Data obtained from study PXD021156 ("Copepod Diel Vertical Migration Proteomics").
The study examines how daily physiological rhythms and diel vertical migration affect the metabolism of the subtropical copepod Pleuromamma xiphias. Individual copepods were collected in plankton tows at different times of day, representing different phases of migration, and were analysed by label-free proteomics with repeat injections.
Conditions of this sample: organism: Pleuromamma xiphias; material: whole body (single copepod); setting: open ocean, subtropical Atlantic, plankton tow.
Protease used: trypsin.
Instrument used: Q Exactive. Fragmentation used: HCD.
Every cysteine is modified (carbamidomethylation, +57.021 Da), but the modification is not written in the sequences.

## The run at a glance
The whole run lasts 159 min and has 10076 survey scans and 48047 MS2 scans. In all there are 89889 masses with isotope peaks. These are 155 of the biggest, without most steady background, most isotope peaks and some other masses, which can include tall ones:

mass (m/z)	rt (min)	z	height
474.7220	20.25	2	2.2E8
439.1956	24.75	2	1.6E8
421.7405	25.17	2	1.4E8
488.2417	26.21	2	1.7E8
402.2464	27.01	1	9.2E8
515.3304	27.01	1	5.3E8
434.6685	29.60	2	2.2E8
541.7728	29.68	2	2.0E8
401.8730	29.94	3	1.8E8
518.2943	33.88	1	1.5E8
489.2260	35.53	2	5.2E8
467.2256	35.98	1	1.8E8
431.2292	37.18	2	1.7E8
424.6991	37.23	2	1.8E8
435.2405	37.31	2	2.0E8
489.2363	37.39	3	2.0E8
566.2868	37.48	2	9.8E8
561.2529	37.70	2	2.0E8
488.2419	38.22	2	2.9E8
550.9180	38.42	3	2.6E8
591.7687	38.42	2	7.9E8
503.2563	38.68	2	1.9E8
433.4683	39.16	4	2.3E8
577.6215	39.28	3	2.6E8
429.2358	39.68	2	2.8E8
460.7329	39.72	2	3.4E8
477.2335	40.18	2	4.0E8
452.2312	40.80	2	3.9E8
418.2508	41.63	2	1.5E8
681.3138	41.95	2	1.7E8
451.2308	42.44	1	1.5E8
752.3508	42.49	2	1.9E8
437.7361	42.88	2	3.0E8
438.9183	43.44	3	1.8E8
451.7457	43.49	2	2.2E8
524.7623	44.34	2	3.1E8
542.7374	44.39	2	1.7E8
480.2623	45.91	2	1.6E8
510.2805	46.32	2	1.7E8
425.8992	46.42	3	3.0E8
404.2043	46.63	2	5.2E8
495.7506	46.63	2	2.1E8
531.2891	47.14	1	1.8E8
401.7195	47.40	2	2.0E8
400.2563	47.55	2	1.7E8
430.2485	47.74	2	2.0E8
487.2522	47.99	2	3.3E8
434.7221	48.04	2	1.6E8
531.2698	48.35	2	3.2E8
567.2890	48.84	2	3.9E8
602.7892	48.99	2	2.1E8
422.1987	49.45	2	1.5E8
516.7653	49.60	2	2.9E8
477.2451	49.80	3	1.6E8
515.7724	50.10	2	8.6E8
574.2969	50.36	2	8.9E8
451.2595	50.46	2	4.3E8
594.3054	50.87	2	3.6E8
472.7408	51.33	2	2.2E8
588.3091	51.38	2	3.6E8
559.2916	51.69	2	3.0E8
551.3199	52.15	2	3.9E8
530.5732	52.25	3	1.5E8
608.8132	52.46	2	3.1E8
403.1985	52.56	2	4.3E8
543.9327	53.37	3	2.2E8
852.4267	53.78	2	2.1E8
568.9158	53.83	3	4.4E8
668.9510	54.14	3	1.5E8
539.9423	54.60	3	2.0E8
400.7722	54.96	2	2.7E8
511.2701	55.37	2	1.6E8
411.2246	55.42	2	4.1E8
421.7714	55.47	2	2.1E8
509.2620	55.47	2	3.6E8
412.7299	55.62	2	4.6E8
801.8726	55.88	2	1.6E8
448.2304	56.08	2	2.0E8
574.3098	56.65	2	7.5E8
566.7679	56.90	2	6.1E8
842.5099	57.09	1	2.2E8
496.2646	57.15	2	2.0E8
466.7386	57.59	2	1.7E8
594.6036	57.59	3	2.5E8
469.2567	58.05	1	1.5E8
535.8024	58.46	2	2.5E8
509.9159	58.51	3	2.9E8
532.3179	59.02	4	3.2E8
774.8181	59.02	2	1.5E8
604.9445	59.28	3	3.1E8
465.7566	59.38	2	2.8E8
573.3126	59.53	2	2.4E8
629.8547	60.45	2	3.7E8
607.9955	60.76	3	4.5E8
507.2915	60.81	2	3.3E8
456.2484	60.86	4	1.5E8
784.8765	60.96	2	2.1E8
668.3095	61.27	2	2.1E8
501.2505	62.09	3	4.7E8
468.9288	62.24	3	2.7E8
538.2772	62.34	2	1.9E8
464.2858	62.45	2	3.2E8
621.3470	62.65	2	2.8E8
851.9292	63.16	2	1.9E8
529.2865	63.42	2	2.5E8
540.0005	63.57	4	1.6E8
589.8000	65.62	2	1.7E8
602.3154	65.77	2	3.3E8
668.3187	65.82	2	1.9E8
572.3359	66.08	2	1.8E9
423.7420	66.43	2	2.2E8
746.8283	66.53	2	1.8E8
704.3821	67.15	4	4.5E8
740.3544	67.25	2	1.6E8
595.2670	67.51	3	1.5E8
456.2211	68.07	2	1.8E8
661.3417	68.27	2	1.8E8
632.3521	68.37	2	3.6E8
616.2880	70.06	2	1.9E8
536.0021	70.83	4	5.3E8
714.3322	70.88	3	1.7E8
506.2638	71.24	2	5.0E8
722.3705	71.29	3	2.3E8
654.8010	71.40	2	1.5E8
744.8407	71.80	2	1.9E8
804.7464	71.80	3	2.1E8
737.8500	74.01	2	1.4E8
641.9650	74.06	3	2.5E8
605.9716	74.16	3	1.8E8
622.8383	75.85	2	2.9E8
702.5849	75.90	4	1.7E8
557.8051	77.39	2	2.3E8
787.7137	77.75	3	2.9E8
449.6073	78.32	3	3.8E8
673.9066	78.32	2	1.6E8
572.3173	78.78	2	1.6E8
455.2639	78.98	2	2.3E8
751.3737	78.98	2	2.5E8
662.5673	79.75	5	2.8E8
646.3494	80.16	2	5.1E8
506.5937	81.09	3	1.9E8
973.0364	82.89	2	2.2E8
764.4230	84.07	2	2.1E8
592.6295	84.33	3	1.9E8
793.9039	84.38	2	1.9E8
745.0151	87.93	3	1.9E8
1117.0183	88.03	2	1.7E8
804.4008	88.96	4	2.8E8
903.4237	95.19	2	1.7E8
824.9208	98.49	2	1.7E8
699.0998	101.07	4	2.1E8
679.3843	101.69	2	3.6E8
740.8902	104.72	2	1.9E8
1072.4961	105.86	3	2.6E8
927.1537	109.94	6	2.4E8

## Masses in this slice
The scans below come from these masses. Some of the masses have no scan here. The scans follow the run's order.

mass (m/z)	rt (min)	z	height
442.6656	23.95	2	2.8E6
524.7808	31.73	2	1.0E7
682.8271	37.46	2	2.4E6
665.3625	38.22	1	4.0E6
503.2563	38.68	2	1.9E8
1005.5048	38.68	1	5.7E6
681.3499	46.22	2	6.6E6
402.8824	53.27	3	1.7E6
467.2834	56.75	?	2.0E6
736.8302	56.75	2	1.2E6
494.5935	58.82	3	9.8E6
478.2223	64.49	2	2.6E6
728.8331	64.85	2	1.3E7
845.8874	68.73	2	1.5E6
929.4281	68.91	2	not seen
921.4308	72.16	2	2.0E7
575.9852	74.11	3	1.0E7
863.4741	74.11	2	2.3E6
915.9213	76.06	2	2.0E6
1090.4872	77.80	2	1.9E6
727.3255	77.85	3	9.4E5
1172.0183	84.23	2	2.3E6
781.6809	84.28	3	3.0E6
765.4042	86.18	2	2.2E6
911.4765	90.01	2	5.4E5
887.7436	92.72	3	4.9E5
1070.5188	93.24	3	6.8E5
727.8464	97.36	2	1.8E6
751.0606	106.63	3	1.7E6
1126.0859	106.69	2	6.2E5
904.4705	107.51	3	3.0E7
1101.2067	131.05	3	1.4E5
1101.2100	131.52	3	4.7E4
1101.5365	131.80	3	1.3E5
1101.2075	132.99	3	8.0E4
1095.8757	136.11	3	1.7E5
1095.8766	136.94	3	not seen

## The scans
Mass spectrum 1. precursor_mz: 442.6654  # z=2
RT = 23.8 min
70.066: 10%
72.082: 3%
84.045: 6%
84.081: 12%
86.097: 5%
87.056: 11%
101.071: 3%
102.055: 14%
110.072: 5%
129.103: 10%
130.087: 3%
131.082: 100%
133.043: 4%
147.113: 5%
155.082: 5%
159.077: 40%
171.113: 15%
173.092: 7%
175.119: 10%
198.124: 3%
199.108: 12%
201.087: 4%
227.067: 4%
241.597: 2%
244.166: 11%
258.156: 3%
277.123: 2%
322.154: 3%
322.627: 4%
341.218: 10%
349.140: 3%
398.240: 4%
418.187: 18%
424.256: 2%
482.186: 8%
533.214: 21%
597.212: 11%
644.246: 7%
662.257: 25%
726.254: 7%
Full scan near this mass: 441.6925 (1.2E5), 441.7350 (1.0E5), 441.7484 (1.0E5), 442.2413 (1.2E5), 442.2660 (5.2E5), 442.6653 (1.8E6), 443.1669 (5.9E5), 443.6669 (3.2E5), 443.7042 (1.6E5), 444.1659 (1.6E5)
Matched peaks: 175.119 -> y1, 322.154 -> y2, 482.186 -> y3, 597.212 -> y4, 726.254 -> y5, 159.077 -> b2, 258.156 -> y2-CH4SO, 418.187 -> y3-CH4SO, 533.214 -> y4-CH4SO, 662.257 -> y5-CH4SO, 131.082 -> a2, 173.092 -> int(AE-CO), 201.087 -> int(AE), 84.045 -> imm(E-H2O), 102.055 -> imm(E), 133.043 -> imm(C(cam))
Proposed sequence: SAEDCM[+15.9949]R
ID confidence: 99%
Other contenders: none in contention

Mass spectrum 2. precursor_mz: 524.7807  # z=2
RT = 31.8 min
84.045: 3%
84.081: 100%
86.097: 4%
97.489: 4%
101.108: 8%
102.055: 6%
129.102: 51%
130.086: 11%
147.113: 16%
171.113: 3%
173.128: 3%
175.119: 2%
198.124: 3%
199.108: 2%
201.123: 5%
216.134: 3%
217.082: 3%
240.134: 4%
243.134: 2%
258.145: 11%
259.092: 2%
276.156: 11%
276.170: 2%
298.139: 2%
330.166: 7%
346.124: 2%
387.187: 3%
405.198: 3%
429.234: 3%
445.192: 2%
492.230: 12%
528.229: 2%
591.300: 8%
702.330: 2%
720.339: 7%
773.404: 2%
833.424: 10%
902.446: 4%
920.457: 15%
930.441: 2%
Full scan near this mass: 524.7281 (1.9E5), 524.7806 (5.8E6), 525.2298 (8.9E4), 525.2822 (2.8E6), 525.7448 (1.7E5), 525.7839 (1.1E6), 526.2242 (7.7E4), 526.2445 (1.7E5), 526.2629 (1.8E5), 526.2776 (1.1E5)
Matched peaks: 147.113 -> y1, 276.156 -> y2, 405.198 -> y3, 492.230 -> y4, 591.300 -> y5, 720.339 -> y6, 833.424 -> y7, 920.457 -> y8, 216.134 -> b2, 773.404 -> b7, 902.446 -> b8, 129.102 -> y1-H2O, 130.086 -> y1-NH3, 258.145 -> y2-H2O, 387.187 -> y3-H2O, 702.330 -> y6-H2O, 198.124 -> b2-H2O, 199.108 -> b2-NH3, 101.108 -> a1, 330.166 -> int(SLE), 346.124 -> int(SEE), 429.234 -> int(SLEV), 445.192 -> int(EVSE), 84.045 -> imm(E-H2O), 84.081 -> imm(K-NH3), 86.097 -> imm(L/I), 102.055 -> imm(E)
Proposed sequence: KSLEVSEEK
ID confidence: 99%
Other contenders: none in contention

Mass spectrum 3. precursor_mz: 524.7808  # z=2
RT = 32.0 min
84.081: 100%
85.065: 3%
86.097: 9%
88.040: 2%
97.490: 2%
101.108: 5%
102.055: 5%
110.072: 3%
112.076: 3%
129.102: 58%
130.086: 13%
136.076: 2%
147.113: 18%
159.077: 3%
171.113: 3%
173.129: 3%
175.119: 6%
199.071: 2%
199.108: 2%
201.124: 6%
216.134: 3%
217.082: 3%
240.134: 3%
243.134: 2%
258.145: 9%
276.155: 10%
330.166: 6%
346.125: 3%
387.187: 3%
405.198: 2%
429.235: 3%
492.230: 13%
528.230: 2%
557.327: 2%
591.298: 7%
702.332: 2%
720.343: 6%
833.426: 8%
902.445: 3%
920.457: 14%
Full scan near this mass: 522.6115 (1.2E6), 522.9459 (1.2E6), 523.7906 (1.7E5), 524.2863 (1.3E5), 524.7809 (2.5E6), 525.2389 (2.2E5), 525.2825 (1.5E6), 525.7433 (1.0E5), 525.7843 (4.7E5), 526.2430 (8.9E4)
The same precursor as scan 2 and at about the same time. Shared peaks include that scan's y1, y2, y3, y4, y5, y6, y7 and y8.
Matched peaks: 147.113 -> y1, 276.155 -> y2, 405.198 -> y3, 492.230 -> y4, 591.298 -> y5, 720.343 -> y6, 833.426 -> y7, 920.457 -> y8, 216.134 -> b2, 557.327 -> b5, 902.445 -> b8, 129.102 -> y1-H2O, 130.086 -> y1-NH3, 258.145 -> y2-H2O, 387.187 -> y3-H2O, 702.332 -> y6-H2O, 199.108 -> b2-NH3, 101.108 -> a1, 330.166 -> int(SLE), 346.125 -> int(SEE), 429.235 -> int(SLEV), 84.081 -> imm(K-NH3), 86.097 -> imm(L/I), 102.055 -> imm(E)
Proposed sequence: KSLEVSEEK
ID confidence: 99%
Other contenders: none in contention

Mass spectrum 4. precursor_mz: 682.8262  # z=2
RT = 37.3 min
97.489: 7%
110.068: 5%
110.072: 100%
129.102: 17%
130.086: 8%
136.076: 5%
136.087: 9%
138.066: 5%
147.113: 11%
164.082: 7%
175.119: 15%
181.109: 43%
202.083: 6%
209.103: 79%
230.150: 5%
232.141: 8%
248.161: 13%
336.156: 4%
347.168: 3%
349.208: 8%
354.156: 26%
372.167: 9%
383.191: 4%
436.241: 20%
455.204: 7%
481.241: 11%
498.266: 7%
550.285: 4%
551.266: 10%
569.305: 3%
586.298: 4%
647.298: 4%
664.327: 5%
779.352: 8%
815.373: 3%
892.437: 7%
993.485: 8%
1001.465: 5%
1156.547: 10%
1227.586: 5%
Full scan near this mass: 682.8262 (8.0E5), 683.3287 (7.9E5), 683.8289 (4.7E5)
Matched peaks: 147.113 -> y1, 248.161 -> y2, 349.208 -> y3, 436.241 -> y4, 550.285 -> y5, 664.327 -> y6, 779.352 -> y7, 892.437 -> y8, 993.485 -> y9, 1156.547 -> y10, 1227.586 -> y11, 209.103 -> b2, 372.167 -> b3, 586.298 -> b5, 815.373 -> b7, 129.102 -> y1-H2O, 130.086 -> y1-NH3, 230.150 -> y2-H2O, 647.298 -> y6-NH3, 354.156 -> b3-H2O, 455.204 -> b4-H2O, 181.109 -> a2, 202.083 -> int(NS), 336.156 -> int(AYT), 110.072 -> imm(H), 136.076 -> imm(Y)
Proposed sequence: HAYTLN[+0.9840]NNSTTK
ID confidence: 98%
Other contenders: none in contention

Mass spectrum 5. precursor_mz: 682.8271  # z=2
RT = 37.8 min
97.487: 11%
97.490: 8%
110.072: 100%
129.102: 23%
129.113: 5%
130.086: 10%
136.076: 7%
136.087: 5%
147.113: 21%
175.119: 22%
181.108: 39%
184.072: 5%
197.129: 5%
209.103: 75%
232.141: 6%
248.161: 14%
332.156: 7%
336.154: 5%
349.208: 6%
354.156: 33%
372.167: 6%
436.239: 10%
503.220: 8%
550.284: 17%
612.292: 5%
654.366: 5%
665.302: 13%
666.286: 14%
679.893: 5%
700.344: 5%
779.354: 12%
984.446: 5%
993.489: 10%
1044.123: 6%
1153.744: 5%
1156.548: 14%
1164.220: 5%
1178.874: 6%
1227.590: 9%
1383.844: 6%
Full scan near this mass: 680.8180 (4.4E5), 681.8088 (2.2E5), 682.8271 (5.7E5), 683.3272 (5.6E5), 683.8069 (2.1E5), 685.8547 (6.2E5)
The same precursor as scan 4 and at about the same time. A modification may sit on another residue here, which would move the fragments between the two sites. The peaks in common include scan 4's y2, y3, y4, y5, y7, y9, y10 and y11.
Matched peaks: 147.113 -> y1, 248.161 -> y2, 349.208 -> y3, 436.239 -> y4, 550.284 -> y5, 779.354 -> y7, 993.489 -> y9, 1156.548 -> y10, 1227.590 -> y11, 209.103 -> b2, 372.167 -> b3, 700.344 -> b6, 129.102 -> y1-H2O, 130.086 -> y1-NH3, 354.156 -> b3-H2O, 181.108 -> a2, 336.154 -> int(AYT), 110.072 -> imm(H), 136.076 -> imm(Y)
Proposed sequence: HAYTLNN[+0.9840]NSTTK
ID confidence: 95%
Other contenders: none in contention

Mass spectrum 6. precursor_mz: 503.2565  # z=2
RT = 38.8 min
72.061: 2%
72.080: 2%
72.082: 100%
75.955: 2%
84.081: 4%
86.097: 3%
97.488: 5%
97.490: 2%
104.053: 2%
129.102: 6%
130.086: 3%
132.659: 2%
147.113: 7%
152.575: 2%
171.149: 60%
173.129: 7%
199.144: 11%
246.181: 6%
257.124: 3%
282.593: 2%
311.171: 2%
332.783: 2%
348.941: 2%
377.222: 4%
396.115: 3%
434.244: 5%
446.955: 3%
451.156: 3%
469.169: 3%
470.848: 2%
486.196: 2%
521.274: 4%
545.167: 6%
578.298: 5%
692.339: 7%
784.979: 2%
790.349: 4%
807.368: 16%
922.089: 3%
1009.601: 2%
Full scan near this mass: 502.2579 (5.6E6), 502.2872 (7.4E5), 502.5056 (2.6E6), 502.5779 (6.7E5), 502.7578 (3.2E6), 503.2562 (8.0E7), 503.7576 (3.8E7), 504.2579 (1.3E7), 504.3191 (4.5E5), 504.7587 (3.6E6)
Matched peaks: 147.113 -> y1, 246.181 -> y2, 377.222 -> y3, 434.244 -> y4, 521.274 -> y5, 578.298 -> y6, 692.339 -> y7, 807.368 -> y8, 199.144 -> b2, 129.102 -> y1-H2O, 130.086 -> y1-NH3, 171.149 -> a2, 72.082 -> imm(V), 84.081 -> imm(K-NH3), 104.053 -> imm(M)
Proposed sequence: VVDNGSGMVK
ID confidence: 99%
Other contenders: none in contention

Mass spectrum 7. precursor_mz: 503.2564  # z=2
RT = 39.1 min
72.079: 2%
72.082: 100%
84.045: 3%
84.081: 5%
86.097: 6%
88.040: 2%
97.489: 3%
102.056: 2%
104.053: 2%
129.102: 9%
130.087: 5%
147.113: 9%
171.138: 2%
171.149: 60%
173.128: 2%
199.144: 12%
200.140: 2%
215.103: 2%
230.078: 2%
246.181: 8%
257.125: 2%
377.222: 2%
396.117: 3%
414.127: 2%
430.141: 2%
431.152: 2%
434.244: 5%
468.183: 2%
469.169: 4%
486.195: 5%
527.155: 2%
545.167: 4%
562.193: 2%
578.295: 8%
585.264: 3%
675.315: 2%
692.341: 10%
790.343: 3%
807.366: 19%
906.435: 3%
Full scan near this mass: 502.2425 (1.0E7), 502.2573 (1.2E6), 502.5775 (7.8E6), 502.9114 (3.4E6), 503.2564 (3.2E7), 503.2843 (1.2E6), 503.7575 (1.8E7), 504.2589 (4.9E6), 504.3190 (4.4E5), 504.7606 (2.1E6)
The same precursor as scan 6 and at about the same time. Shared peaks include that scan's b2, y1, y2, y3, y4, y6, y7 and y8.
Matched peaks: 147.113 -> y1, 246.181 -> y2, 377.222 -> y3, 434.244 -> y4, 578.295 -> y6, 692.341 -> y7, 807.366 -> y8, 906.435 -> y9, 199.144 -> b2, 129.102 -> y1-H2O, 130.087 -> y1-NH3, 675.315 -> y7-NH3, 790.343 -> y8-NH3, 171.149 -> a2, 215.103 -> int(VD), 230.078 -> int(DN), 72.082 -> imm(V), 84.081 -> imm(K-NH3), 88.040 -> imm(D), 104.053 -> imm(M)
Proposed sequence: VVDNGSGMVK
ID confidence: 99%
Other contenders: none in contention

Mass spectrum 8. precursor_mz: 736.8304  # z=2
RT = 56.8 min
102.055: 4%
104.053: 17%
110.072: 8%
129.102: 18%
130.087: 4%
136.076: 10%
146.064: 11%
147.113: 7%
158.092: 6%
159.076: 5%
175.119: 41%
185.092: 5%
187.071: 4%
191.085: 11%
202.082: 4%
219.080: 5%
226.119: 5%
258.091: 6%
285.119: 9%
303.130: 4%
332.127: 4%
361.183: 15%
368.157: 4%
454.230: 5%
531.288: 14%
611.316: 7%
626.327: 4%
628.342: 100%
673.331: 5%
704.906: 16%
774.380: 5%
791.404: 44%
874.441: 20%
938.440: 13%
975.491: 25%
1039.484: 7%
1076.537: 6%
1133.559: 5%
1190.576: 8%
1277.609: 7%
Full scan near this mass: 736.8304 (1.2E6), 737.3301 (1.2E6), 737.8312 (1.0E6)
Matched peaks: 175.119 -> y1, 361.183 -> y3, 531.288 -> y5, 628.342 -> y6, 791.404 -> y7, 938.440 -> y8, 1039.484 -> y9, 219.080 -> b2, 158.092 -> y1-NH3, 611.316 -> y6-NH3, 774.380 -> y7-NH3, 874.441 -> y8-CH4SO, 975.491 -> y9-CH4SO, 1076.537 -> y10-CH4SO, 1133.559 -> y11-CH4SO, 1190.576 -> y12-CH4SO, 1277.609 -> y13-CH4SO, 258.091 -> b3-H2O, 191.085 -> a2, 159.076 -> int(GT), 187.071 -> int(AD), 202.082 -> int(SGG), 303.130 -> int(SGGT), 454.230 -> int(PGIAD), 104.053 -> imm(M), 136.076 -> imm(Y)
Proposed sequence: MSGGTTM[+15.9949]YPGIADR
ID confidence: 99%
Other contenders: none in contention

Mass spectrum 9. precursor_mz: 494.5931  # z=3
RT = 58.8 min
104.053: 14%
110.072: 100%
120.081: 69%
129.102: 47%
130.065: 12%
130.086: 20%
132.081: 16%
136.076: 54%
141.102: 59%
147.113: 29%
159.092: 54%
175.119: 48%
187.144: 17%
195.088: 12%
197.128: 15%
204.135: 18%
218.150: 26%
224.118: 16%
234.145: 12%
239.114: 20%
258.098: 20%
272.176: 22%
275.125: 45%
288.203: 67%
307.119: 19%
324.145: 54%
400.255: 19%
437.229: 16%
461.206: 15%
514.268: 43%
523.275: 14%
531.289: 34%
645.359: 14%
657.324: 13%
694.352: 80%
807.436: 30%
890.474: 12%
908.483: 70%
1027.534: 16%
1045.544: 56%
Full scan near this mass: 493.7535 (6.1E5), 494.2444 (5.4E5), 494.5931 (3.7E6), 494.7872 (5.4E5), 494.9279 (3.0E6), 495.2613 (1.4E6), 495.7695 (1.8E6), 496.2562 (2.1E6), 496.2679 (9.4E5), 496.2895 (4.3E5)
Matched peaks: 175.119 -> y1, 288.203 -> y2, 531.289 -> y4, 694.352 -> y5, 807.436 -> y6, 908.483 -> y7, 1045.544 -> y8, 523.275 -> y8++, 437.229 -> b3, 514.268 -> y4-NH3, 890.474 -> y7-H2O, 1027.534 -> y8-H2O, 657.324 -> b5-H2O, 272.176 -> a2, 239.114 -> int(HT), 275.125 -> int(HH), 324.145 -> int(WH), 461.206 -> int(WHH), 110.072 -> imm(H), 136.076 -> imm(Y), 159.092 -> imm(W)
Proposed sequence: IWHHTLYNELR
ID confidence: 75%
Other contenders: none in contention

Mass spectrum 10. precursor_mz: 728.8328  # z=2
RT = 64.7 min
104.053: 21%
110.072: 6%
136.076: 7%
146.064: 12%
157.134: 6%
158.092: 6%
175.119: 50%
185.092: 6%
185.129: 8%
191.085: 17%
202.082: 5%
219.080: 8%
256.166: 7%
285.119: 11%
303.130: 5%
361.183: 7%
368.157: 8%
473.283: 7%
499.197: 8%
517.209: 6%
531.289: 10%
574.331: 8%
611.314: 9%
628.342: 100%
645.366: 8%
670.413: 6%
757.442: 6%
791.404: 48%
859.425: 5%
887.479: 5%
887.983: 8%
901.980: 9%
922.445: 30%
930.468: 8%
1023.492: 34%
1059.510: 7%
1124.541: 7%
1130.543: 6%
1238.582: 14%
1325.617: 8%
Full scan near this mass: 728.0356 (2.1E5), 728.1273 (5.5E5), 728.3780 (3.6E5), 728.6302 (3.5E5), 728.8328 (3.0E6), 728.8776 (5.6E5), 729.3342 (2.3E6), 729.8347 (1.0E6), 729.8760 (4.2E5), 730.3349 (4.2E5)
Compared with scan 8, this peptide measures about 16.00 Da lighter. The peaks in common include scan 8's b2, y1, y3, y5, y6 and y7. Shifted by that mass: scan 8's y8 to 922.445, y9 to 1023.492.
Matched peaks: 175.119 -> y1, 361.183 -> y3, 531.289 -> y5, 628.342 -> y6, 791.404 -> y7, 922.445 -> y8, 1023.492 -> y9, 1124.541 -> y10, 1238.582 -> y12, 1325.617 -> y13, 219.080 -> b2, 158.092 -> y1-NH3, 611.314 -> y6-NH3, 517.209 -> b6-H2O, 191.085 -> a2, 157.134 -> int(IA-CO), 185.129 -> int(IA), 202.082 -> int(SGG), 303.130 -> int(SGGT), 104.053 -> imm(M), 136.076 -> imm(Y)
Proposed sequence: MSGGTTMYPGIADR
ID confidence: 99%
Other contenders: none in contention

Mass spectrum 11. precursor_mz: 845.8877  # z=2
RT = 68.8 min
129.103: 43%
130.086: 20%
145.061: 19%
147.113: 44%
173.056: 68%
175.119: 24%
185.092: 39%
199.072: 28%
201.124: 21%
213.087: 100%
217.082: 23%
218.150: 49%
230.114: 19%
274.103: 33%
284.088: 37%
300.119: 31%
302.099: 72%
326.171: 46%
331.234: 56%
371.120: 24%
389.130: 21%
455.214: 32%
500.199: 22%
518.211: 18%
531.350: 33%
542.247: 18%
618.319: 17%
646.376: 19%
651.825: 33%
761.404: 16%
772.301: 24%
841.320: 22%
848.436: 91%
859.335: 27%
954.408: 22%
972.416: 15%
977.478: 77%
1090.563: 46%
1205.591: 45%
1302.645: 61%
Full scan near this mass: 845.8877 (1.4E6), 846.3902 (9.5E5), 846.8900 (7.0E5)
Matched peaks: 147.113 -> y1, 218.150 -> y2, 331.234 -> y3, 531.350 -> y5, 646.376 -> y6, 761.404 -> y7, 848.436 -> y8, 129.103 -> y1-H2O, 130.086 -> y1-NH3, 201.124 -> y2-NH3, 274.103 -> int(GES), 300.119 -> int(SDP), 326.171 -> int(DPL), 389.130 -> int(GESD)
Proposed sequence: EGESDPLDSDDSIIAK
ID confidence: 90%
Other contenders: none in contention

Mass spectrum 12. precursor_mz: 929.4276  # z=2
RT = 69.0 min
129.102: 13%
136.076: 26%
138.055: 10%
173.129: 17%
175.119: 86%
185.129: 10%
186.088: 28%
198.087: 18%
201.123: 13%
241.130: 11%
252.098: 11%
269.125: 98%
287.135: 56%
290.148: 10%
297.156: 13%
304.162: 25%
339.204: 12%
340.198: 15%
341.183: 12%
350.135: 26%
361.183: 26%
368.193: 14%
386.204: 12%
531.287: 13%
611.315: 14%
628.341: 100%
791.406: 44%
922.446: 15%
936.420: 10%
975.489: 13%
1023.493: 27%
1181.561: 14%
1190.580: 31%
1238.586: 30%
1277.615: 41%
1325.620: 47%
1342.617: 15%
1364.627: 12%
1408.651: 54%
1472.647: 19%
Relative to scan 8, this peptide measures about 385.19 Da heavier. The peaks in common include scan 8's y1, y3, y5, y6 and y7.
Matched peaks: 175.119 -> y1, 290.148 -> y2, 361.183 -> y3, 531.287 -> y5, 628.341 -> y6, 791.406 -> y7, 922.446 -> y8, 1023.493 -> y9, 1181.561 -> y11, 1238.586 -> y12, 1325.620 -> y13, 1472.647 -> y14, 186.088 -> b2, 287.135 -> b3, 386.204 -> b4, 611.315 -> y6-NH3, 1408.651 -> y14-CH4SO, 269.125 -> b3-H2O, 368.193 -> b4-H2O, 173.129 -> int(TV-CO), 185.129 -> int(IA), 201.123 -> int(TV), 339.204 -> int(PGIA), 136.076 -> imm(Y)
Proposed sequence: ANTVM[+15.9949]SGGTTMYPGIADR
ID confidence: 99%
Other contenders: none in contention

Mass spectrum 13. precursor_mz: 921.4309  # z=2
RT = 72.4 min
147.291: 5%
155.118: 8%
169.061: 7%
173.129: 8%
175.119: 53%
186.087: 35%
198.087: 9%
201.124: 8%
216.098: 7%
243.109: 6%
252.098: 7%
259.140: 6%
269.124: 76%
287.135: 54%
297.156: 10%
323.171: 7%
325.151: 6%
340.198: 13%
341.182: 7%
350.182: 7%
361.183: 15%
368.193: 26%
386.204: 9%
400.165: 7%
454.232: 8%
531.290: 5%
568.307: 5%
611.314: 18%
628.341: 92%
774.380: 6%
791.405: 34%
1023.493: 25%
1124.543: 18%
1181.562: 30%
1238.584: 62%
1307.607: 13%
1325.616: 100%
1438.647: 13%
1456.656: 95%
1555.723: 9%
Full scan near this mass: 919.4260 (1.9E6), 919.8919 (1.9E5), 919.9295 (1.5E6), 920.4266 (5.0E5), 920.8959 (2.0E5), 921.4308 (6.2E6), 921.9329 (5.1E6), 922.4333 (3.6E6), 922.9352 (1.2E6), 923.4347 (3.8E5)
Compared with scan 12, this peptide measures about 15.99 Da lighter. Recurring here: scan 12's y3, y5, y6, y7, y9, y11, y12 and y13. Shifted by that mass: that scan's y14 to 1456.656.
Matched peaks: 175.119 -> y1, 361.183 -> y3, 531.290 -> y5, 628.341 -> y6, 791.405 -> y7, 1023.493 -> y9, 1124.543 -> y10, 1181.562 -> y11, 1238.584 -> y12, 1325.616 -> y13, 1456.656 -> y14, 1555.723 -> y15, 186.087 -> b2, 287.135 -> b3, 386.204 -> b4, 611.314 -> y6-NH3, 774.380 -> y7-NH3, 1307.607 -> y13-H2O, 1438.647 -> y14-H2O, 169.061 -> b2-NH3, 269.124 -> b3-H2O, 368.193 -> b4-H2O, 259.140 -> a3, 173.129 -> int(TV-CO), 198.087 -> int(NT-H2O), 201.124 -> int(TV), 216.098 -> int(NT), 454.232 -> int(PGIAD)
Proposed sequence: ANTVMSGGTTMYPGIADR
ID confidence: 99%
Other contenders: none in contention

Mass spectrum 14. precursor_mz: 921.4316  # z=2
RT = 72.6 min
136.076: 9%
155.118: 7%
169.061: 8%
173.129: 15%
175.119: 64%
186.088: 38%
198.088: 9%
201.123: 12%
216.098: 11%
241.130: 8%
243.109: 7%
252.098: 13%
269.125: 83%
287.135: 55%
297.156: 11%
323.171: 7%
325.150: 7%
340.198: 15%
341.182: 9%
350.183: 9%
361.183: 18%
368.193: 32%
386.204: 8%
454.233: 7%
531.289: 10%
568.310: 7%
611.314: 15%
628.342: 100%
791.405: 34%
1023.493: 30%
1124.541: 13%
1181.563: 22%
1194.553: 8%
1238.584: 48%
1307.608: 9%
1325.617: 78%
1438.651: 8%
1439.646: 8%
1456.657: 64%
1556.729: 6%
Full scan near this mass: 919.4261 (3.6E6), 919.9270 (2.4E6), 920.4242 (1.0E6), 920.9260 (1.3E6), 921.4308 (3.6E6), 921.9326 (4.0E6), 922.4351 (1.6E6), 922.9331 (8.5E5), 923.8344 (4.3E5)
The same precursor as scan 13 and at about the same time. Recurring here: scan 13's y6, y7, y9, y10, y11, y12, y13 and y14.
Matched peaks: 175.119 -> y1, 361.183 -> y3, 531.289 -> y5, 628.342 -> y6, 791.405 -> y7, 1023.493 -> y9, 1124.541 -> y10, 1181.563 -> y11, 1238.584 -> y12, 1325.617 -> y13, 1456.657 -> y14, 186.088 -> b2, 287.135 -> b3, 386.204 -> b4, 611.314 -> y6-NH3, 1307.608 -> y13-H2O, 1438.651 -> y14-H2O, 169.061 -> b2-NH3, 269.125 -> b3-H2O, 368.193 -> b4-H2O, 173.129 -> int(TV-CO), 198.088 -> int(NT-H2O), 201.123 -> int(TV), 216.098 -> int(NT), 454.233 -> int(PGIAD), 136.076 -> imm(Y), 1439.646 -> y14-H2O 13C
Proposed sequence: ANTVMSGGTTMYPGIADR
ID confidence: 99%
Other contenders: none in contention

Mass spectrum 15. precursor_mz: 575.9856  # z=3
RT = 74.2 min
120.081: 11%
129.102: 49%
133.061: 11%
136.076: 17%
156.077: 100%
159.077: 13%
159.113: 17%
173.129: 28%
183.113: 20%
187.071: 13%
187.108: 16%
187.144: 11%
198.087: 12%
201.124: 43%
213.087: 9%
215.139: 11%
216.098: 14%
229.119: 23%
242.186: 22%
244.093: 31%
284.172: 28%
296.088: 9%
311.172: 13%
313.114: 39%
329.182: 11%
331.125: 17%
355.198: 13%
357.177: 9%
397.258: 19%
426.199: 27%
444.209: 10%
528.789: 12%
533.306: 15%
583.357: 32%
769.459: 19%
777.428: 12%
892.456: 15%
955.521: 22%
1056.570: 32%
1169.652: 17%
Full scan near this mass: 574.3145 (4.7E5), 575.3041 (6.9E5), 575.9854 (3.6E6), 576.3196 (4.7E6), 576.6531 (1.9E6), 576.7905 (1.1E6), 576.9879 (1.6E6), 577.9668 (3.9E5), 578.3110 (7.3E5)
Matched peaks: 156.077 -> y1, 284.172 -> y2, 397.258 -> y3, 583.357 -> y5, 769.459 -> y7, 955.521 -> y9, 1056.570 -> y10, 528.789 -> y10++, 1169.652 -> y11, 229.119 -> b2, 357.177 -> b3, 444.209 -> b4, 426.199 -> b4-H2O, 777.428 -> b15-NH3++, 201.124 -> a2, 329.182 -> a3, 159.077 -> int(TG), 159.113 -> int(SV-CO), 187.071 -> int(GE), 187.108 -> int(SV), 187.144 -> int(LT-CO), 198.087 -> int(QS-H2O), 215.139 -> int(LT), 216.098 -> int(QS), 242.186 -> int(IK), 244.093 -> int(DQ), 313.114 -> int(DQS-H2O), 331.125 -> int(DQS)
Proposed sequence: IDQSILTGESVSVIKH
ID confidence: 99%
Other contenders: none in contention

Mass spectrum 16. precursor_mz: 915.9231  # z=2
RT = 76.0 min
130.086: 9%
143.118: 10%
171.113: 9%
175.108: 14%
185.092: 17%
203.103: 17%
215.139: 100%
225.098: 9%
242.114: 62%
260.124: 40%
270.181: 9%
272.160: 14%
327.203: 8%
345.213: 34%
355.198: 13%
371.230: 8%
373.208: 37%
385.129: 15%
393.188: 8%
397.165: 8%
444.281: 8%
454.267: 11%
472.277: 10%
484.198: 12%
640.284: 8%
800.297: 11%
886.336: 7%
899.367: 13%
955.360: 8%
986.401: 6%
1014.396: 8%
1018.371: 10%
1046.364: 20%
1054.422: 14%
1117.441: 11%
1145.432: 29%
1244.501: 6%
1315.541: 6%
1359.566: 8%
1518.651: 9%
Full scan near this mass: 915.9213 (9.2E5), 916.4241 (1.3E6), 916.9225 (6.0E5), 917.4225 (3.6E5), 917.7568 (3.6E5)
Matched peaks: 215.139 -> y2, 1359.566 -> y13, 203.103 -> b2, 260.124 -> b3, 373.208 -> b4, 472.277 -> b5, 185.092 -> b2-H2O, 242.114 -> b3-H2O, 355.198 -> b4-H2O, 454.267 -> b5-H2O, 175.108 -> a2, 345.213 -> a4, 444.281 -> a5, 143.118 -> int(GL-CO), 171.113 -> int(GL), 225.098 -> int(SH), 270.181 -> int(GLV), 272.160 -> int(TGL), 371.230 -> int(TGLV)
Proposed sequence: TTGLVCDSGDGVSHMVPV
ID confidence: 90%
Other contenders: none in contention

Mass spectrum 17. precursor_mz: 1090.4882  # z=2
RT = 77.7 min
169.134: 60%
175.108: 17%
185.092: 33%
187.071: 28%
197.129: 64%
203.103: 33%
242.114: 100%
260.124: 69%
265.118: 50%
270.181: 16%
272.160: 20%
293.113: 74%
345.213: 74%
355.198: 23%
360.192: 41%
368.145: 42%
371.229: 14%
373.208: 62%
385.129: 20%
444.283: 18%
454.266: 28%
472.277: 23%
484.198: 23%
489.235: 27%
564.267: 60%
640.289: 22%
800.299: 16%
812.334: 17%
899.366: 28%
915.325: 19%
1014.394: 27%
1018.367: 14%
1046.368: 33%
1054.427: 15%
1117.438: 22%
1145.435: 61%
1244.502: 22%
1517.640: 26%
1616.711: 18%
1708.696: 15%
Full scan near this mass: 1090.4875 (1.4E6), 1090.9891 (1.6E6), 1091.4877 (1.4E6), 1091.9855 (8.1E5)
Compared with scan 16, the neutral mass is about 349.13 Da heavier. Shared peaks include scan 16's b2, b3, b4 and b5. Moved by the same mass: that scan's y2 to 564.267 (y5 here), y13 to 1708.696 (y16 here).
Matched peaks: 368.145 -> y3, 564.267 -> y5, 1708.696 -> y16, 203.103 -> b2, 260.124 -> b3, 373.208 -> b4, 472.277 -> b5, 1517.640 -> b15, 1616.711 -> b16, 187.071 -> y2-H2O, 185.092 -> b2-H2O, 242.114 -> b3-H2O, 355.198 -> b4-H2O, 454.266 -> b5-H2O, 175.108 -> a2, 345.213 -> a4, 444.283 -> a5, 169.134 -> int(VP-CO), 197.129 -> int(VP), 265.118 -> int(YE-CO), 270.181 -> int(GLV), 272.160 -> int(TGL), 293.113 -> int(YE), 360.192 -> int(PVY), 371.229 -> int(TGLV), 489.235 -> int(PVYE)
Proposed sequence: TTGLVCDSGDGVSHMVPVYEG
ID confidence: 90%
Other contenders: none in contention

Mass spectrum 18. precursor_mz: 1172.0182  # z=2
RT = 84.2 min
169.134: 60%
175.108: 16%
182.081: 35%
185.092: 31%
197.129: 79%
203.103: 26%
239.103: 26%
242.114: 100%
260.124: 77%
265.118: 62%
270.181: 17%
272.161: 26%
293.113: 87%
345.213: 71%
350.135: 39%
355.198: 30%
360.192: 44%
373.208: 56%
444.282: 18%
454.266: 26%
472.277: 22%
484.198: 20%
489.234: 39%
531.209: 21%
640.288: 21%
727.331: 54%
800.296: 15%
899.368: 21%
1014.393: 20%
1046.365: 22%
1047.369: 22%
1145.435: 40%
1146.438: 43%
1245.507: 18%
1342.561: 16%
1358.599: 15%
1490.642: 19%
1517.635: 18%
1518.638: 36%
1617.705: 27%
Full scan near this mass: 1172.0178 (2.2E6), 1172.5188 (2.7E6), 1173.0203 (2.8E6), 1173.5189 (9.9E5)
Compared with scan 17, this peptide measures about 163.06 Da heavier. The peaks in common include scan 17's b2, b3, b4, b5 and b15. Moved by the same mass: scan 17's y3 to 531.209 (y4 here), y5 to 727.331 (y6 here).
Matched peaks: 182.081 -> y1, 239.103 -> y2, 531.209 -> y4, 727.331 -> y6, 203.103 -> b2, 260.124 -> b3, 373.208 -> b4, 472.277 -> b5, 1517.635 -> b15, 350.135 -> y3-H2O, 185.092 -> b2-H2O, 242.114 -> b3-H2O, 355.198 -> b4-H2O, 454.266 -> b5-H2O, 175.108 -> a2, 345.213 -> a4, 444.282 -> a5, 169.134 -> int(VP-CO), 197.129 -> int(VP), 265.118 -> int(YE-CO), 270.181 -> int(GLV), 272.161 -> int(TGL), 293.113 -> int(YE), 360.192 -> int(PVY), 489.234 -> int(PVYE)
Proposed sequence: TTGLVCDSGDGVSHMVPVYEGY
ID confidence: 90%
Other contenders: none in contention

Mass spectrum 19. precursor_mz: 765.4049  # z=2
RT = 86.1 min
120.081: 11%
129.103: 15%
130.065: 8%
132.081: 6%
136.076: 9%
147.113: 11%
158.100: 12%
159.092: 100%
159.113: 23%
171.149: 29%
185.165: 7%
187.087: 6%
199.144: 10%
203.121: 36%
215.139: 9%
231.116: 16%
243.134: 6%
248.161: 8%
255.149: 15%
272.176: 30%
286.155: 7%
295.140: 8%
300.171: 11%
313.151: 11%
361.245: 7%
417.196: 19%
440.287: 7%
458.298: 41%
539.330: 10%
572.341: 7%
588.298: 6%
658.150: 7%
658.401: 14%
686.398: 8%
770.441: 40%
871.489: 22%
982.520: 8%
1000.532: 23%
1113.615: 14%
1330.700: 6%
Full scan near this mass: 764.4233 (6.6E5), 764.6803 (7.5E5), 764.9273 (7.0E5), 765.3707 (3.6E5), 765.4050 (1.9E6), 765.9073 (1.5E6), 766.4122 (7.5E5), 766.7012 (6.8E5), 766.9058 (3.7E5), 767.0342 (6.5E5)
Matched peaks: 147.113 -> y1, 361.245 -> y3, 458.298 -> y4, 572.341 -> y5, 770.441 -> y7, 871.489 -> y8, 1000.532 -> y9, 1113.615 -> y10, 231.116 -> b2, 417.196 -> b3, 129.103 -> y1-H2O, 440.287 -> y4-H2O, 982.520 -> y9-H2O, 203.121 -> a2, 215.139 -> int(TL), 243.134 -> int(IE), 272.176 -> int(WI-CO), 286.155 -> int(VW), 295.140 -> int(PTN-H2O), 300.171 -> int(WI), 313.151 -> int(PTN), 159.092 -> imm(W)
Proposed sequence: MVWIETPTNPTLK
ID confidence: 99%
Other contenders: none in contention

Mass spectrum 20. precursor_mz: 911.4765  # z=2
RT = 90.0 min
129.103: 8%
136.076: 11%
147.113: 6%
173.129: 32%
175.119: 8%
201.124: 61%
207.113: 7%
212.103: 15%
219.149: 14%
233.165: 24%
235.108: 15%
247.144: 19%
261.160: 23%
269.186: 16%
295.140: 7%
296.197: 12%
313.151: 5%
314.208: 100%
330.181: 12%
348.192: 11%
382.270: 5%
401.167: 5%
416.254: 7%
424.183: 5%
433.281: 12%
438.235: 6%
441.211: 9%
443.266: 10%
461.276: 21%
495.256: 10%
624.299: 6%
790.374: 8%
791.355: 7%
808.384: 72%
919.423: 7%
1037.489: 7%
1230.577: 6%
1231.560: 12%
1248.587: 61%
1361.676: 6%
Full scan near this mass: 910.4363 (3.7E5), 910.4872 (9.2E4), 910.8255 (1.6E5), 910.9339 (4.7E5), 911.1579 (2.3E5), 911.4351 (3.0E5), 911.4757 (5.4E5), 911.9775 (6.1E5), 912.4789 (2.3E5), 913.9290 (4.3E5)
Matched peaks: 147.113 -> y1, 495.256 -> y4, 624.299 -> y5, 808.384 -> y7, 201.124 -> b2, 314.208 -> b3, 461.276 -> b4, 129.103 -> y1-H2O, 790.374 -> y7-H2O, 791.355 -> y7-NH3, 919.423 -> y8-NH3, 296.197 -> b3-H2O, 443.266 -> b4-H2O, 173.129 -> a2, 433.281 -> a4, 207.113 -> int(SF-CO), 219.149 -> int(FV-CO), 233.165 -> int(LF-CO), 235.108 -> int(SF), 247.144 -> int(FV), 261.160 -> int(LF), 295.140 -> int(QPS-H2O), 313.151 -> int(QPS), 401.167 -> int(PSES)
Proposed sequence: SLLFVPEVQPSESFNK with an M+1 precursor
ID confidence: 98%
Other contenders: none in contention

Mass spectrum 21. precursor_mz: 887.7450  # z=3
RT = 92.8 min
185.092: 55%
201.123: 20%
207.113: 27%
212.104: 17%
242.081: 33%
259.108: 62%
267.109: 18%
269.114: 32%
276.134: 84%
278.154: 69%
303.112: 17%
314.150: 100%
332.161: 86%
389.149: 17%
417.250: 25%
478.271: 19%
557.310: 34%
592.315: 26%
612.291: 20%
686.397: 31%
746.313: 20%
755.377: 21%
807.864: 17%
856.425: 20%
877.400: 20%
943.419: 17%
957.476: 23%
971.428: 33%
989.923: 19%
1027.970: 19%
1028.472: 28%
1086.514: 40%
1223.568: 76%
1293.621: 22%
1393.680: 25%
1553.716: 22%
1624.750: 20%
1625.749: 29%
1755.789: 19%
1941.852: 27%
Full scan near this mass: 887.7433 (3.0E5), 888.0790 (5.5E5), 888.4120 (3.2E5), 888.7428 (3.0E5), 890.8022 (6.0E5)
Matched peaks: 278.154 -> y2, 478.271 -> y4, 592.315 -> y5, 755.377 -> y6, 856.425 -> y7, 957.476 -> y8, 1086.514 -> y9, 1223.568 -> y10, 612.291 -> y10++, 1393.680 -> y12, 1553.716 -> y13, 1624.750 -> y14, 877.400 -> y15++, 1941.852 -> y17, 971.428 -> y17++, 1027.970 -> y18++, 276.134 -> b2, 259.108 -> b2-NH3, 185.092 -> int(PS), 201.123 -> int(SI), 267.109 -> int(HE), 314.150 -> int(PSF-H2O), 332.161 -> int(PSF), 389.149 -> int(GMEA), 1028.472 -> y18++ 13C, 1625.749 -> y14 13C
Proposed sequence: FQPSFLGMEACGIHETTYNSIMK
ID confidence: 99%
Other contenders: none in contention

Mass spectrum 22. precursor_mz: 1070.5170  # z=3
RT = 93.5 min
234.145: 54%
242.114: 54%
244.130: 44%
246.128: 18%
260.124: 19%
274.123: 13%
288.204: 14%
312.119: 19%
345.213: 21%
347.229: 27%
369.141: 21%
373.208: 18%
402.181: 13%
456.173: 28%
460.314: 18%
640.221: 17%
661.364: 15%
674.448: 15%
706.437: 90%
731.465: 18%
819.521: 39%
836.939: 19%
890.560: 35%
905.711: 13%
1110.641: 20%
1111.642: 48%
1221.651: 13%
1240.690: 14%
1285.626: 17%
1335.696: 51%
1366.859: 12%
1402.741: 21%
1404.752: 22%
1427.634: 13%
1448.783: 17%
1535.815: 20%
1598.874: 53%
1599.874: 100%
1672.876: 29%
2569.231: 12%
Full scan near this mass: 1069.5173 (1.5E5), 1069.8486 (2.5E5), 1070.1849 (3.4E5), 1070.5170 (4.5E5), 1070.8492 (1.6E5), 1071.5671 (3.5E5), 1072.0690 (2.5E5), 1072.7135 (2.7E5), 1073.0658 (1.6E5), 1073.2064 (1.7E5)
Matched peaks: 234.145 -> y2, 347.229 -> y3, 460.314 -> y4, 674.448 -> y6, 731.465 -> y7, 1221.651 -> y13, 1335.696 -> y15, 1448.783 -> y16, 1535.815 -> y17, 1672.876 -> y18, 836.939 -> y18++, 402.181 -> int(CLQ)
Proposed sequence: AENCDCLQGFQLTHSLGGGTGSGMGTLLISK
ID confidence: 90%
Other contenders: none in contention

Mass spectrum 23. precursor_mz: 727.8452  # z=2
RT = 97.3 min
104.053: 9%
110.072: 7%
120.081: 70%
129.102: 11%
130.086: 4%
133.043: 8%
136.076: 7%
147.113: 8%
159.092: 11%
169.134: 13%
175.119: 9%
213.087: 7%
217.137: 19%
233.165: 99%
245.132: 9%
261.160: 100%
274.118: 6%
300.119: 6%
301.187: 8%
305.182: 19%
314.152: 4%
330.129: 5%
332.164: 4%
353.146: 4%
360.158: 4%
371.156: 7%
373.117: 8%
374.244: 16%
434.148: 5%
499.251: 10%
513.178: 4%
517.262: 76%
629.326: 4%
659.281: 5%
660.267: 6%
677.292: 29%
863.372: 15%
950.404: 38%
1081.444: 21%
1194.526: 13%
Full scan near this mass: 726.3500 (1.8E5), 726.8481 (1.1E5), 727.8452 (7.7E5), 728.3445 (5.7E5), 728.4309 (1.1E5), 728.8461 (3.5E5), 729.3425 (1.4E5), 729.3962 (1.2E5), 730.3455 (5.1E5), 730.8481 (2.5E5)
Matched peaks: 147.113 -> y1, 305.182 -> y3, 517.262 -> y5, 677.292 -> y6, 863.372 -> y7, 950.404 -> y8, 1081.444 -> y9, 1194.526 -> y10, 261.160 -> b2, 374.244 -> b3, 129.102 -> y1-H2O, 130.086 -> y1-NH3, 499.251 -> y5-H2O, 659.281 -> y6-H2O, 660.267 -> y6-NH3, 233.165 -> a2, 213.087 -> int(PD), 217.137 -> int(LM-CO), 245.132 -> int(LM), 274.118 -> int(SW), 300.119 -> int(PDS), 314.152 -> int(LMS-H2O), 332.164 -> int(LMS), 371.156 -> int(PDSA), 373.117 -> int(CPD), 434.148 -> int(SWC), 104.053 -> imm(M), 120.081 -> imm(F), 133.043 -> imm(C(cam)), 159.092 -> imm(W)
Proposed sequence: LFLMSWCPDSAK
ID confidence: 75%
Other contenders: none in contention

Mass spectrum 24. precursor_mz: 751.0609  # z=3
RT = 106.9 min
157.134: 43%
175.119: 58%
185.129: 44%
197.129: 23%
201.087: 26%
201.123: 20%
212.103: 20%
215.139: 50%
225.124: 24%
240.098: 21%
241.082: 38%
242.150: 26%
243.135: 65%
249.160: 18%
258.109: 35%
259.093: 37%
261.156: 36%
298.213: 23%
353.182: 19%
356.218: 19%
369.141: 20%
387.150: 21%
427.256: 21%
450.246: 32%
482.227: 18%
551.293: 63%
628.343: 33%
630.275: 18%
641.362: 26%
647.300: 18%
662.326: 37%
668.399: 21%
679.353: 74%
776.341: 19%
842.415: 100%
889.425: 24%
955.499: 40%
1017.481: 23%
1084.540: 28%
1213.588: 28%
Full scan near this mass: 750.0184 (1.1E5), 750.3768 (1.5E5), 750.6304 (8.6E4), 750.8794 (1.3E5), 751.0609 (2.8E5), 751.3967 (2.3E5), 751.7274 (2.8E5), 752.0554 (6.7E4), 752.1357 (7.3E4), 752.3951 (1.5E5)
Matched peaks: 175.119 -> y1, 450.246 -> y3, 551.293 -> y4, 679.353 -> y5, 842.415 -> y6, 955.499 -> y7, 1084.540 -> y8, 1213.588 -> y9, 185.129 -> b2, 298.213 -> b3, 427.256 -> b4, 668.399 -> b6, 662.326 -> y5-NH3, 157.134 -> a2, 215.139 -> int(LE-CO), 225.124 -> int(LE-H2O), 240.098 -> int(EQ-H2O), 241.082 -> int(EE-H2O), 242.150 -> int(LQ), 243.135 -> int(LE), 258.109 -> int(EQ), 259.093 -> int(EE), 356.218 -> int(LLE), 369.141 -> int(EQE-H2O), 387.150 -> int(EQE)
Proposed sequence: ALLELQLEQEELYQTFQR
ID confidence: 99%
Other contenders: none in contention

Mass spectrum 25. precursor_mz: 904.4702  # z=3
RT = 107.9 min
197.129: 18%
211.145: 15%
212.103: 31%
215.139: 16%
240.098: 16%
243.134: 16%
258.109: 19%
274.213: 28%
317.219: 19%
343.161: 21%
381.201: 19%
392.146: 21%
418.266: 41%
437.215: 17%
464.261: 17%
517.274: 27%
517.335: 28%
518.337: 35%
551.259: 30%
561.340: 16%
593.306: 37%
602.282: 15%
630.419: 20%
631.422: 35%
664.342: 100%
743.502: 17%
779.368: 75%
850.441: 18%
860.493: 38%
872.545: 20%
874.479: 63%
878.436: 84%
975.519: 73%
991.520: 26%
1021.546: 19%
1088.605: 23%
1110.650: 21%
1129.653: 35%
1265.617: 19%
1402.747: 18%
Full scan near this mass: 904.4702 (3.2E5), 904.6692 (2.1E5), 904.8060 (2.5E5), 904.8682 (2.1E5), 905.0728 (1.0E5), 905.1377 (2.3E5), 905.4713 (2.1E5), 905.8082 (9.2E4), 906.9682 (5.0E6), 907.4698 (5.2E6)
Matched peaks: 317.219 -> y3, 418.266 -> y4, 517.335 -> y5, 630.419 -> y6, 743.502 -> y7, 872.545 -> y8, 1129.653 -> y10, 464.261 -> b5, 593.306 -> b6, 664.342 -> b7, 381.201 -> b8++, 1265.617 -> b12, 602.282 -> int(PEFVE)
Proposed sequence: AAIHAEAPEFVEMSVEQEILVTGIK
ID confidence: 99%
Other contenders: none in contention

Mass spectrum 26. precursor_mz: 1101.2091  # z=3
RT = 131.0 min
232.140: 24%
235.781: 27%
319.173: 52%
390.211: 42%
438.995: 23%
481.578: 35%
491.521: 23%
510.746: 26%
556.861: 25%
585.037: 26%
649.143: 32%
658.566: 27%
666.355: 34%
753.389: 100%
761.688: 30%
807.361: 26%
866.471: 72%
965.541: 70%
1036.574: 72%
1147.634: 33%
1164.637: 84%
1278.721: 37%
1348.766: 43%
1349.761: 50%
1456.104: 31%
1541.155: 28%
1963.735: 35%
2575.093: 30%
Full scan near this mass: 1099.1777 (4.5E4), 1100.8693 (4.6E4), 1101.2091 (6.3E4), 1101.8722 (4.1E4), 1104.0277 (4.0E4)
Matched peaks: 232.140 -> y2, 319.173 -> y3, 390.211 -> y4, 666.355 -> y6, 753.389 -> y7, 866.471 -> y8, 965.541 -> y9, 1036.574 -> y10, 1164.637 -> y11, 1348.766 -> y13, 1349.761 -> y13 13C
Proposed sequence: MTQIM[+15.9949]FETFSCPAMYVAIQAVLSLYASGR
ID confidence: 45%
Other contenders: MTQIMFETFSCPAM[+15.9949]YVAIQAVLSLYASGR [25%]; M[+15.9949]TQIMFETFSCPAMYVAIQAVLSLYASGR [15%]
The site of the modification is ambiguous.

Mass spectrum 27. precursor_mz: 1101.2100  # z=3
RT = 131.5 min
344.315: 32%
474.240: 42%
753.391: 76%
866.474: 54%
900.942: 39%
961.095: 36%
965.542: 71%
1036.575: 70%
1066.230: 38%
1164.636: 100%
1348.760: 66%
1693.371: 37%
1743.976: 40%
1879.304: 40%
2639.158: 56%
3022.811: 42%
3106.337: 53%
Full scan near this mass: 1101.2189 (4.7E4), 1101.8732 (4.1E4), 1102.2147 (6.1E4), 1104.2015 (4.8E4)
Matched peaks: 753.391 -> y7, 866.474 -> y8, 965.542 -> y9, 1036.575 -> y10, 1164.636 -> y11, 1348.760 -> y13, 474.240 -> b4
Proposed sequence: MTQIMFETFSCPAM[+15.9949]YVAIQAVLSLYASGR
ID confidence: 55%
Other contenders: MTQIM[+15.9949]FETFSCPAMYVAIQAVLSLYASGR [25%]; MTQIMFETFSCP[+15.9949]AMYVAIQAVLSLYASGR [5%]
The site of the modification is ambiguous.

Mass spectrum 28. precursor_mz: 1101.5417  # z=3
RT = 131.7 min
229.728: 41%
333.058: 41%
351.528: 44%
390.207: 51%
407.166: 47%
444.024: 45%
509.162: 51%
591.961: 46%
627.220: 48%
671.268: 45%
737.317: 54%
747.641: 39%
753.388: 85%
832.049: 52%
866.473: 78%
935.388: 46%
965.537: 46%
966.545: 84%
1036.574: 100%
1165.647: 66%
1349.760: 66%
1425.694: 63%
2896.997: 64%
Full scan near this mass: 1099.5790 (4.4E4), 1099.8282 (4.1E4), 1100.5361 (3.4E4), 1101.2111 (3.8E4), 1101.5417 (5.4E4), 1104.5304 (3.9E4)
Matched peaks: 390.207 -> y4, 753.388 -> y7, 866.473 -> y8, 965.537 -> y9, 1036.574 -> y10, 966.545 -> y9 13C
Proposed sequence: MTQIMFETFSCPAM[+15.9949]YVAIQAVLSLYASGR with an M+1 precursor
ID confidence: 25%
Other contenders: MTQIM[+15.9949]FETFSCPAMYVAIQAVLSLYASGR with an M+1 precursor [25%]; M[+15.9949]TQIMFETFSCPAMYVAIQAVLSLYASGR with an M+1 precursor [5%]
The site of the modification is ambiguous.

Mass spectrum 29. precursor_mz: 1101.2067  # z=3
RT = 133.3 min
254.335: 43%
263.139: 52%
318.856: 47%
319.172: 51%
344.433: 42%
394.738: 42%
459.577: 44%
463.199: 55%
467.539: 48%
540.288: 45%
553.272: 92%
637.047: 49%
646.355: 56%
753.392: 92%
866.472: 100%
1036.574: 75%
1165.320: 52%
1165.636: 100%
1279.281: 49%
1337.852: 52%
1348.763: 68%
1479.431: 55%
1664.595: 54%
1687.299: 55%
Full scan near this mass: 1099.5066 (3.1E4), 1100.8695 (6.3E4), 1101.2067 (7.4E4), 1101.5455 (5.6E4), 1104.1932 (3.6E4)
Matched peaks: 319.172 -> y3, 553.272 -> y5, 753.392 -> y7, 866.472 -> y8, 1036.574 -> y10, 1348.763 -> y13, 463.199 -> int(PAMY)
Proposed sequence: MTQIM[+15.9949]FETFSCPAMYVAIQAVLSLYASGR
ID confidence: 30%
Other contenders: MTQIMFETFSCPAM[+15.9949]YVAIQAVLSLYASGR [20%]; M[+15.9949]TQIMFETFSCPAMYVAIQAVLSLYASGR [5%]
The site of the modification is ambiguous.

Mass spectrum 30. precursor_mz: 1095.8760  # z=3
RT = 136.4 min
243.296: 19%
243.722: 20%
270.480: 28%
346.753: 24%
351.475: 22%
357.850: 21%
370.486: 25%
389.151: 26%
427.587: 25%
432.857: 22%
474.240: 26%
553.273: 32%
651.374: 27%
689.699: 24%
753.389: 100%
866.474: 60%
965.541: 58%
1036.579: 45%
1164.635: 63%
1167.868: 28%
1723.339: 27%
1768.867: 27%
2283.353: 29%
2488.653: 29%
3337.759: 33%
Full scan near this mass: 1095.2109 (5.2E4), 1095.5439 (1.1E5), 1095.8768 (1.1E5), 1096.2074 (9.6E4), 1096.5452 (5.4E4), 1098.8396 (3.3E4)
Matched peaks: 553.273 -> y5, 753.389 -> y7, 866.474 -> y8, 965.541 -> y9, 1036.579 -> y10, 1164.635 -> y11, 474.240 -> b4
Proposed sequence: MTQIM[+15.9949]FESFNMPAMYVAIQAVLSLYASGR
ID confidence: 80%
Other contenders: MTQIMFETFSCPAMYVAIQAVLSLYASGR [10%]
Another sequence also explains some of the peaks.

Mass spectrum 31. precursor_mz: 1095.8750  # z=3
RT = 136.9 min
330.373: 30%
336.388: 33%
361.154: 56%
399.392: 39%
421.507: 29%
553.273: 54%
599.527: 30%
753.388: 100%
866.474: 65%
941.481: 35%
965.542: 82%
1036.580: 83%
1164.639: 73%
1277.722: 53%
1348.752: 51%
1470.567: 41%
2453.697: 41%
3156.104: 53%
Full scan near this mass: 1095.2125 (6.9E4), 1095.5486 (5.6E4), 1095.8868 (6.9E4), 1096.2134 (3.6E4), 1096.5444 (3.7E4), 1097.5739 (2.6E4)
Matched peaks: 553.273 -> y5, 753.388 -> y7, 866.474 -> y8, 965.542 -> y9, 1036.580 -> y10, 1164.639 -> y11, 1277.722 -> y12, 1348.752 -> y13, 361.154 -> b3
Proposed sequence: MTQIMFETFSCPAMYVAIQAVLSLYASGR
ID confidence: 60%
Other contenders: M[+15.9949]TQIMFESFNMPAMYVAIQAVLSLYASGR [25%]
Another sequence also explains some of the peaks.

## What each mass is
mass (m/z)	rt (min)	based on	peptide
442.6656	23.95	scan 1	SAEDCM[+15.9949]R
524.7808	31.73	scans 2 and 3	KSLEVSEEK
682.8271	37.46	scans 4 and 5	HAYTLN[+0.9840]NNSTTK
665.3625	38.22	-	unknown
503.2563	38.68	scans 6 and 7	VVDNGSGMVK
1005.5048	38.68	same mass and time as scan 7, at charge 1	VVDNGSGMVK
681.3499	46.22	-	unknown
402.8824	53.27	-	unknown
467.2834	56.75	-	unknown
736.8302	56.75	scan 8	MSGGTTM[+15.9949]YPGIADR
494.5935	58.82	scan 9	IWHHTLYNELR (uncertain)
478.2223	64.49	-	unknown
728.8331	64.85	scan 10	MSGGTTMYPGIADR
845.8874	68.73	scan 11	EGESDPLDSDDSIIAK
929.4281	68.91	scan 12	ANTVM[+15.9949]SGGTTMYPGIADR
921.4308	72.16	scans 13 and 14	ANTVMSGGTTMYPGIADR
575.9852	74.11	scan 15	IDQSILTGESVSVIKH
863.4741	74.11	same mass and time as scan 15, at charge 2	IDQSILTGESVSVIKH
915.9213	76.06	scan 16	TTGLVCDSGDGVSHMVPV
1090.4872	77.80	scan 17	TTGLVCDSGDGVSHMVPVYEG
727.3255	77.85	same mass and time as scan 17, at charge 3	TTGLVCDSGDGVSHMVPVYEG
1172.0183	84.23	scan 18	TTGLVCDSGDGVSHMVPVYEGY
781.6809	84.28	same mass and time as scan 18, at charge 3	TTGLVCDSGDGVSHMVPVYEGY
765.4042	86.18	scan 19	MVWIETPTNPTLK
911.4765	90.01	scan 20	SLLFVPEVQPSESFNK with an M+1 precursor
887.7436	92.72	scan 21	FQPSFLGMEACGIHETTYNSIMK
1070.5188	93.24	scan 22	AENCDCLQGFQLTHSLGGGTGSGMGTLLISK
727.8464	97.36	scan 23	LFLMSWCPDSAK (uncertain)
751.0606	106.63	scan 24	ALLELQLEQEELYQTFQR
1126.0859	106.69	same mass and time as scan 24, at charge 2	ALLELQLEQEELYQTFQR
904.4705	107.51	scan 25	AAIHAEAPEFVEMSVEQEILVTGIK
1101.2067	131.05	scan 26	MTQIM[+15.9949]FETFSCPAMYVAIQAVLSLYASGR (site uncertain)
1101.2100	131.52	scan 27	MTQIMFETFSCPAM[+15.9949]YVAIQAVLSLYASGR (site uncertain)
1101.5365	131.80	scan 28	MTQIMFETFSCPAM[+15.9949]YVAIQAVLSLYASGR with an M+1 precursor (only a guess)
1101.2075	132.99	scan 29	MTQIM[+15.9949]FETFSCPAMYVAIQAVLSLYASGR (only a guess)
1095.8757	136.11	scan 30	MTQIM[+15.9949]FESFNMPAMYVAIQAVLSLYASGR (uncertain)
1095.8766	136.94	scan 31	MTQIMFETFSCPAMYVAIQAVLSLYASGR (uncertain)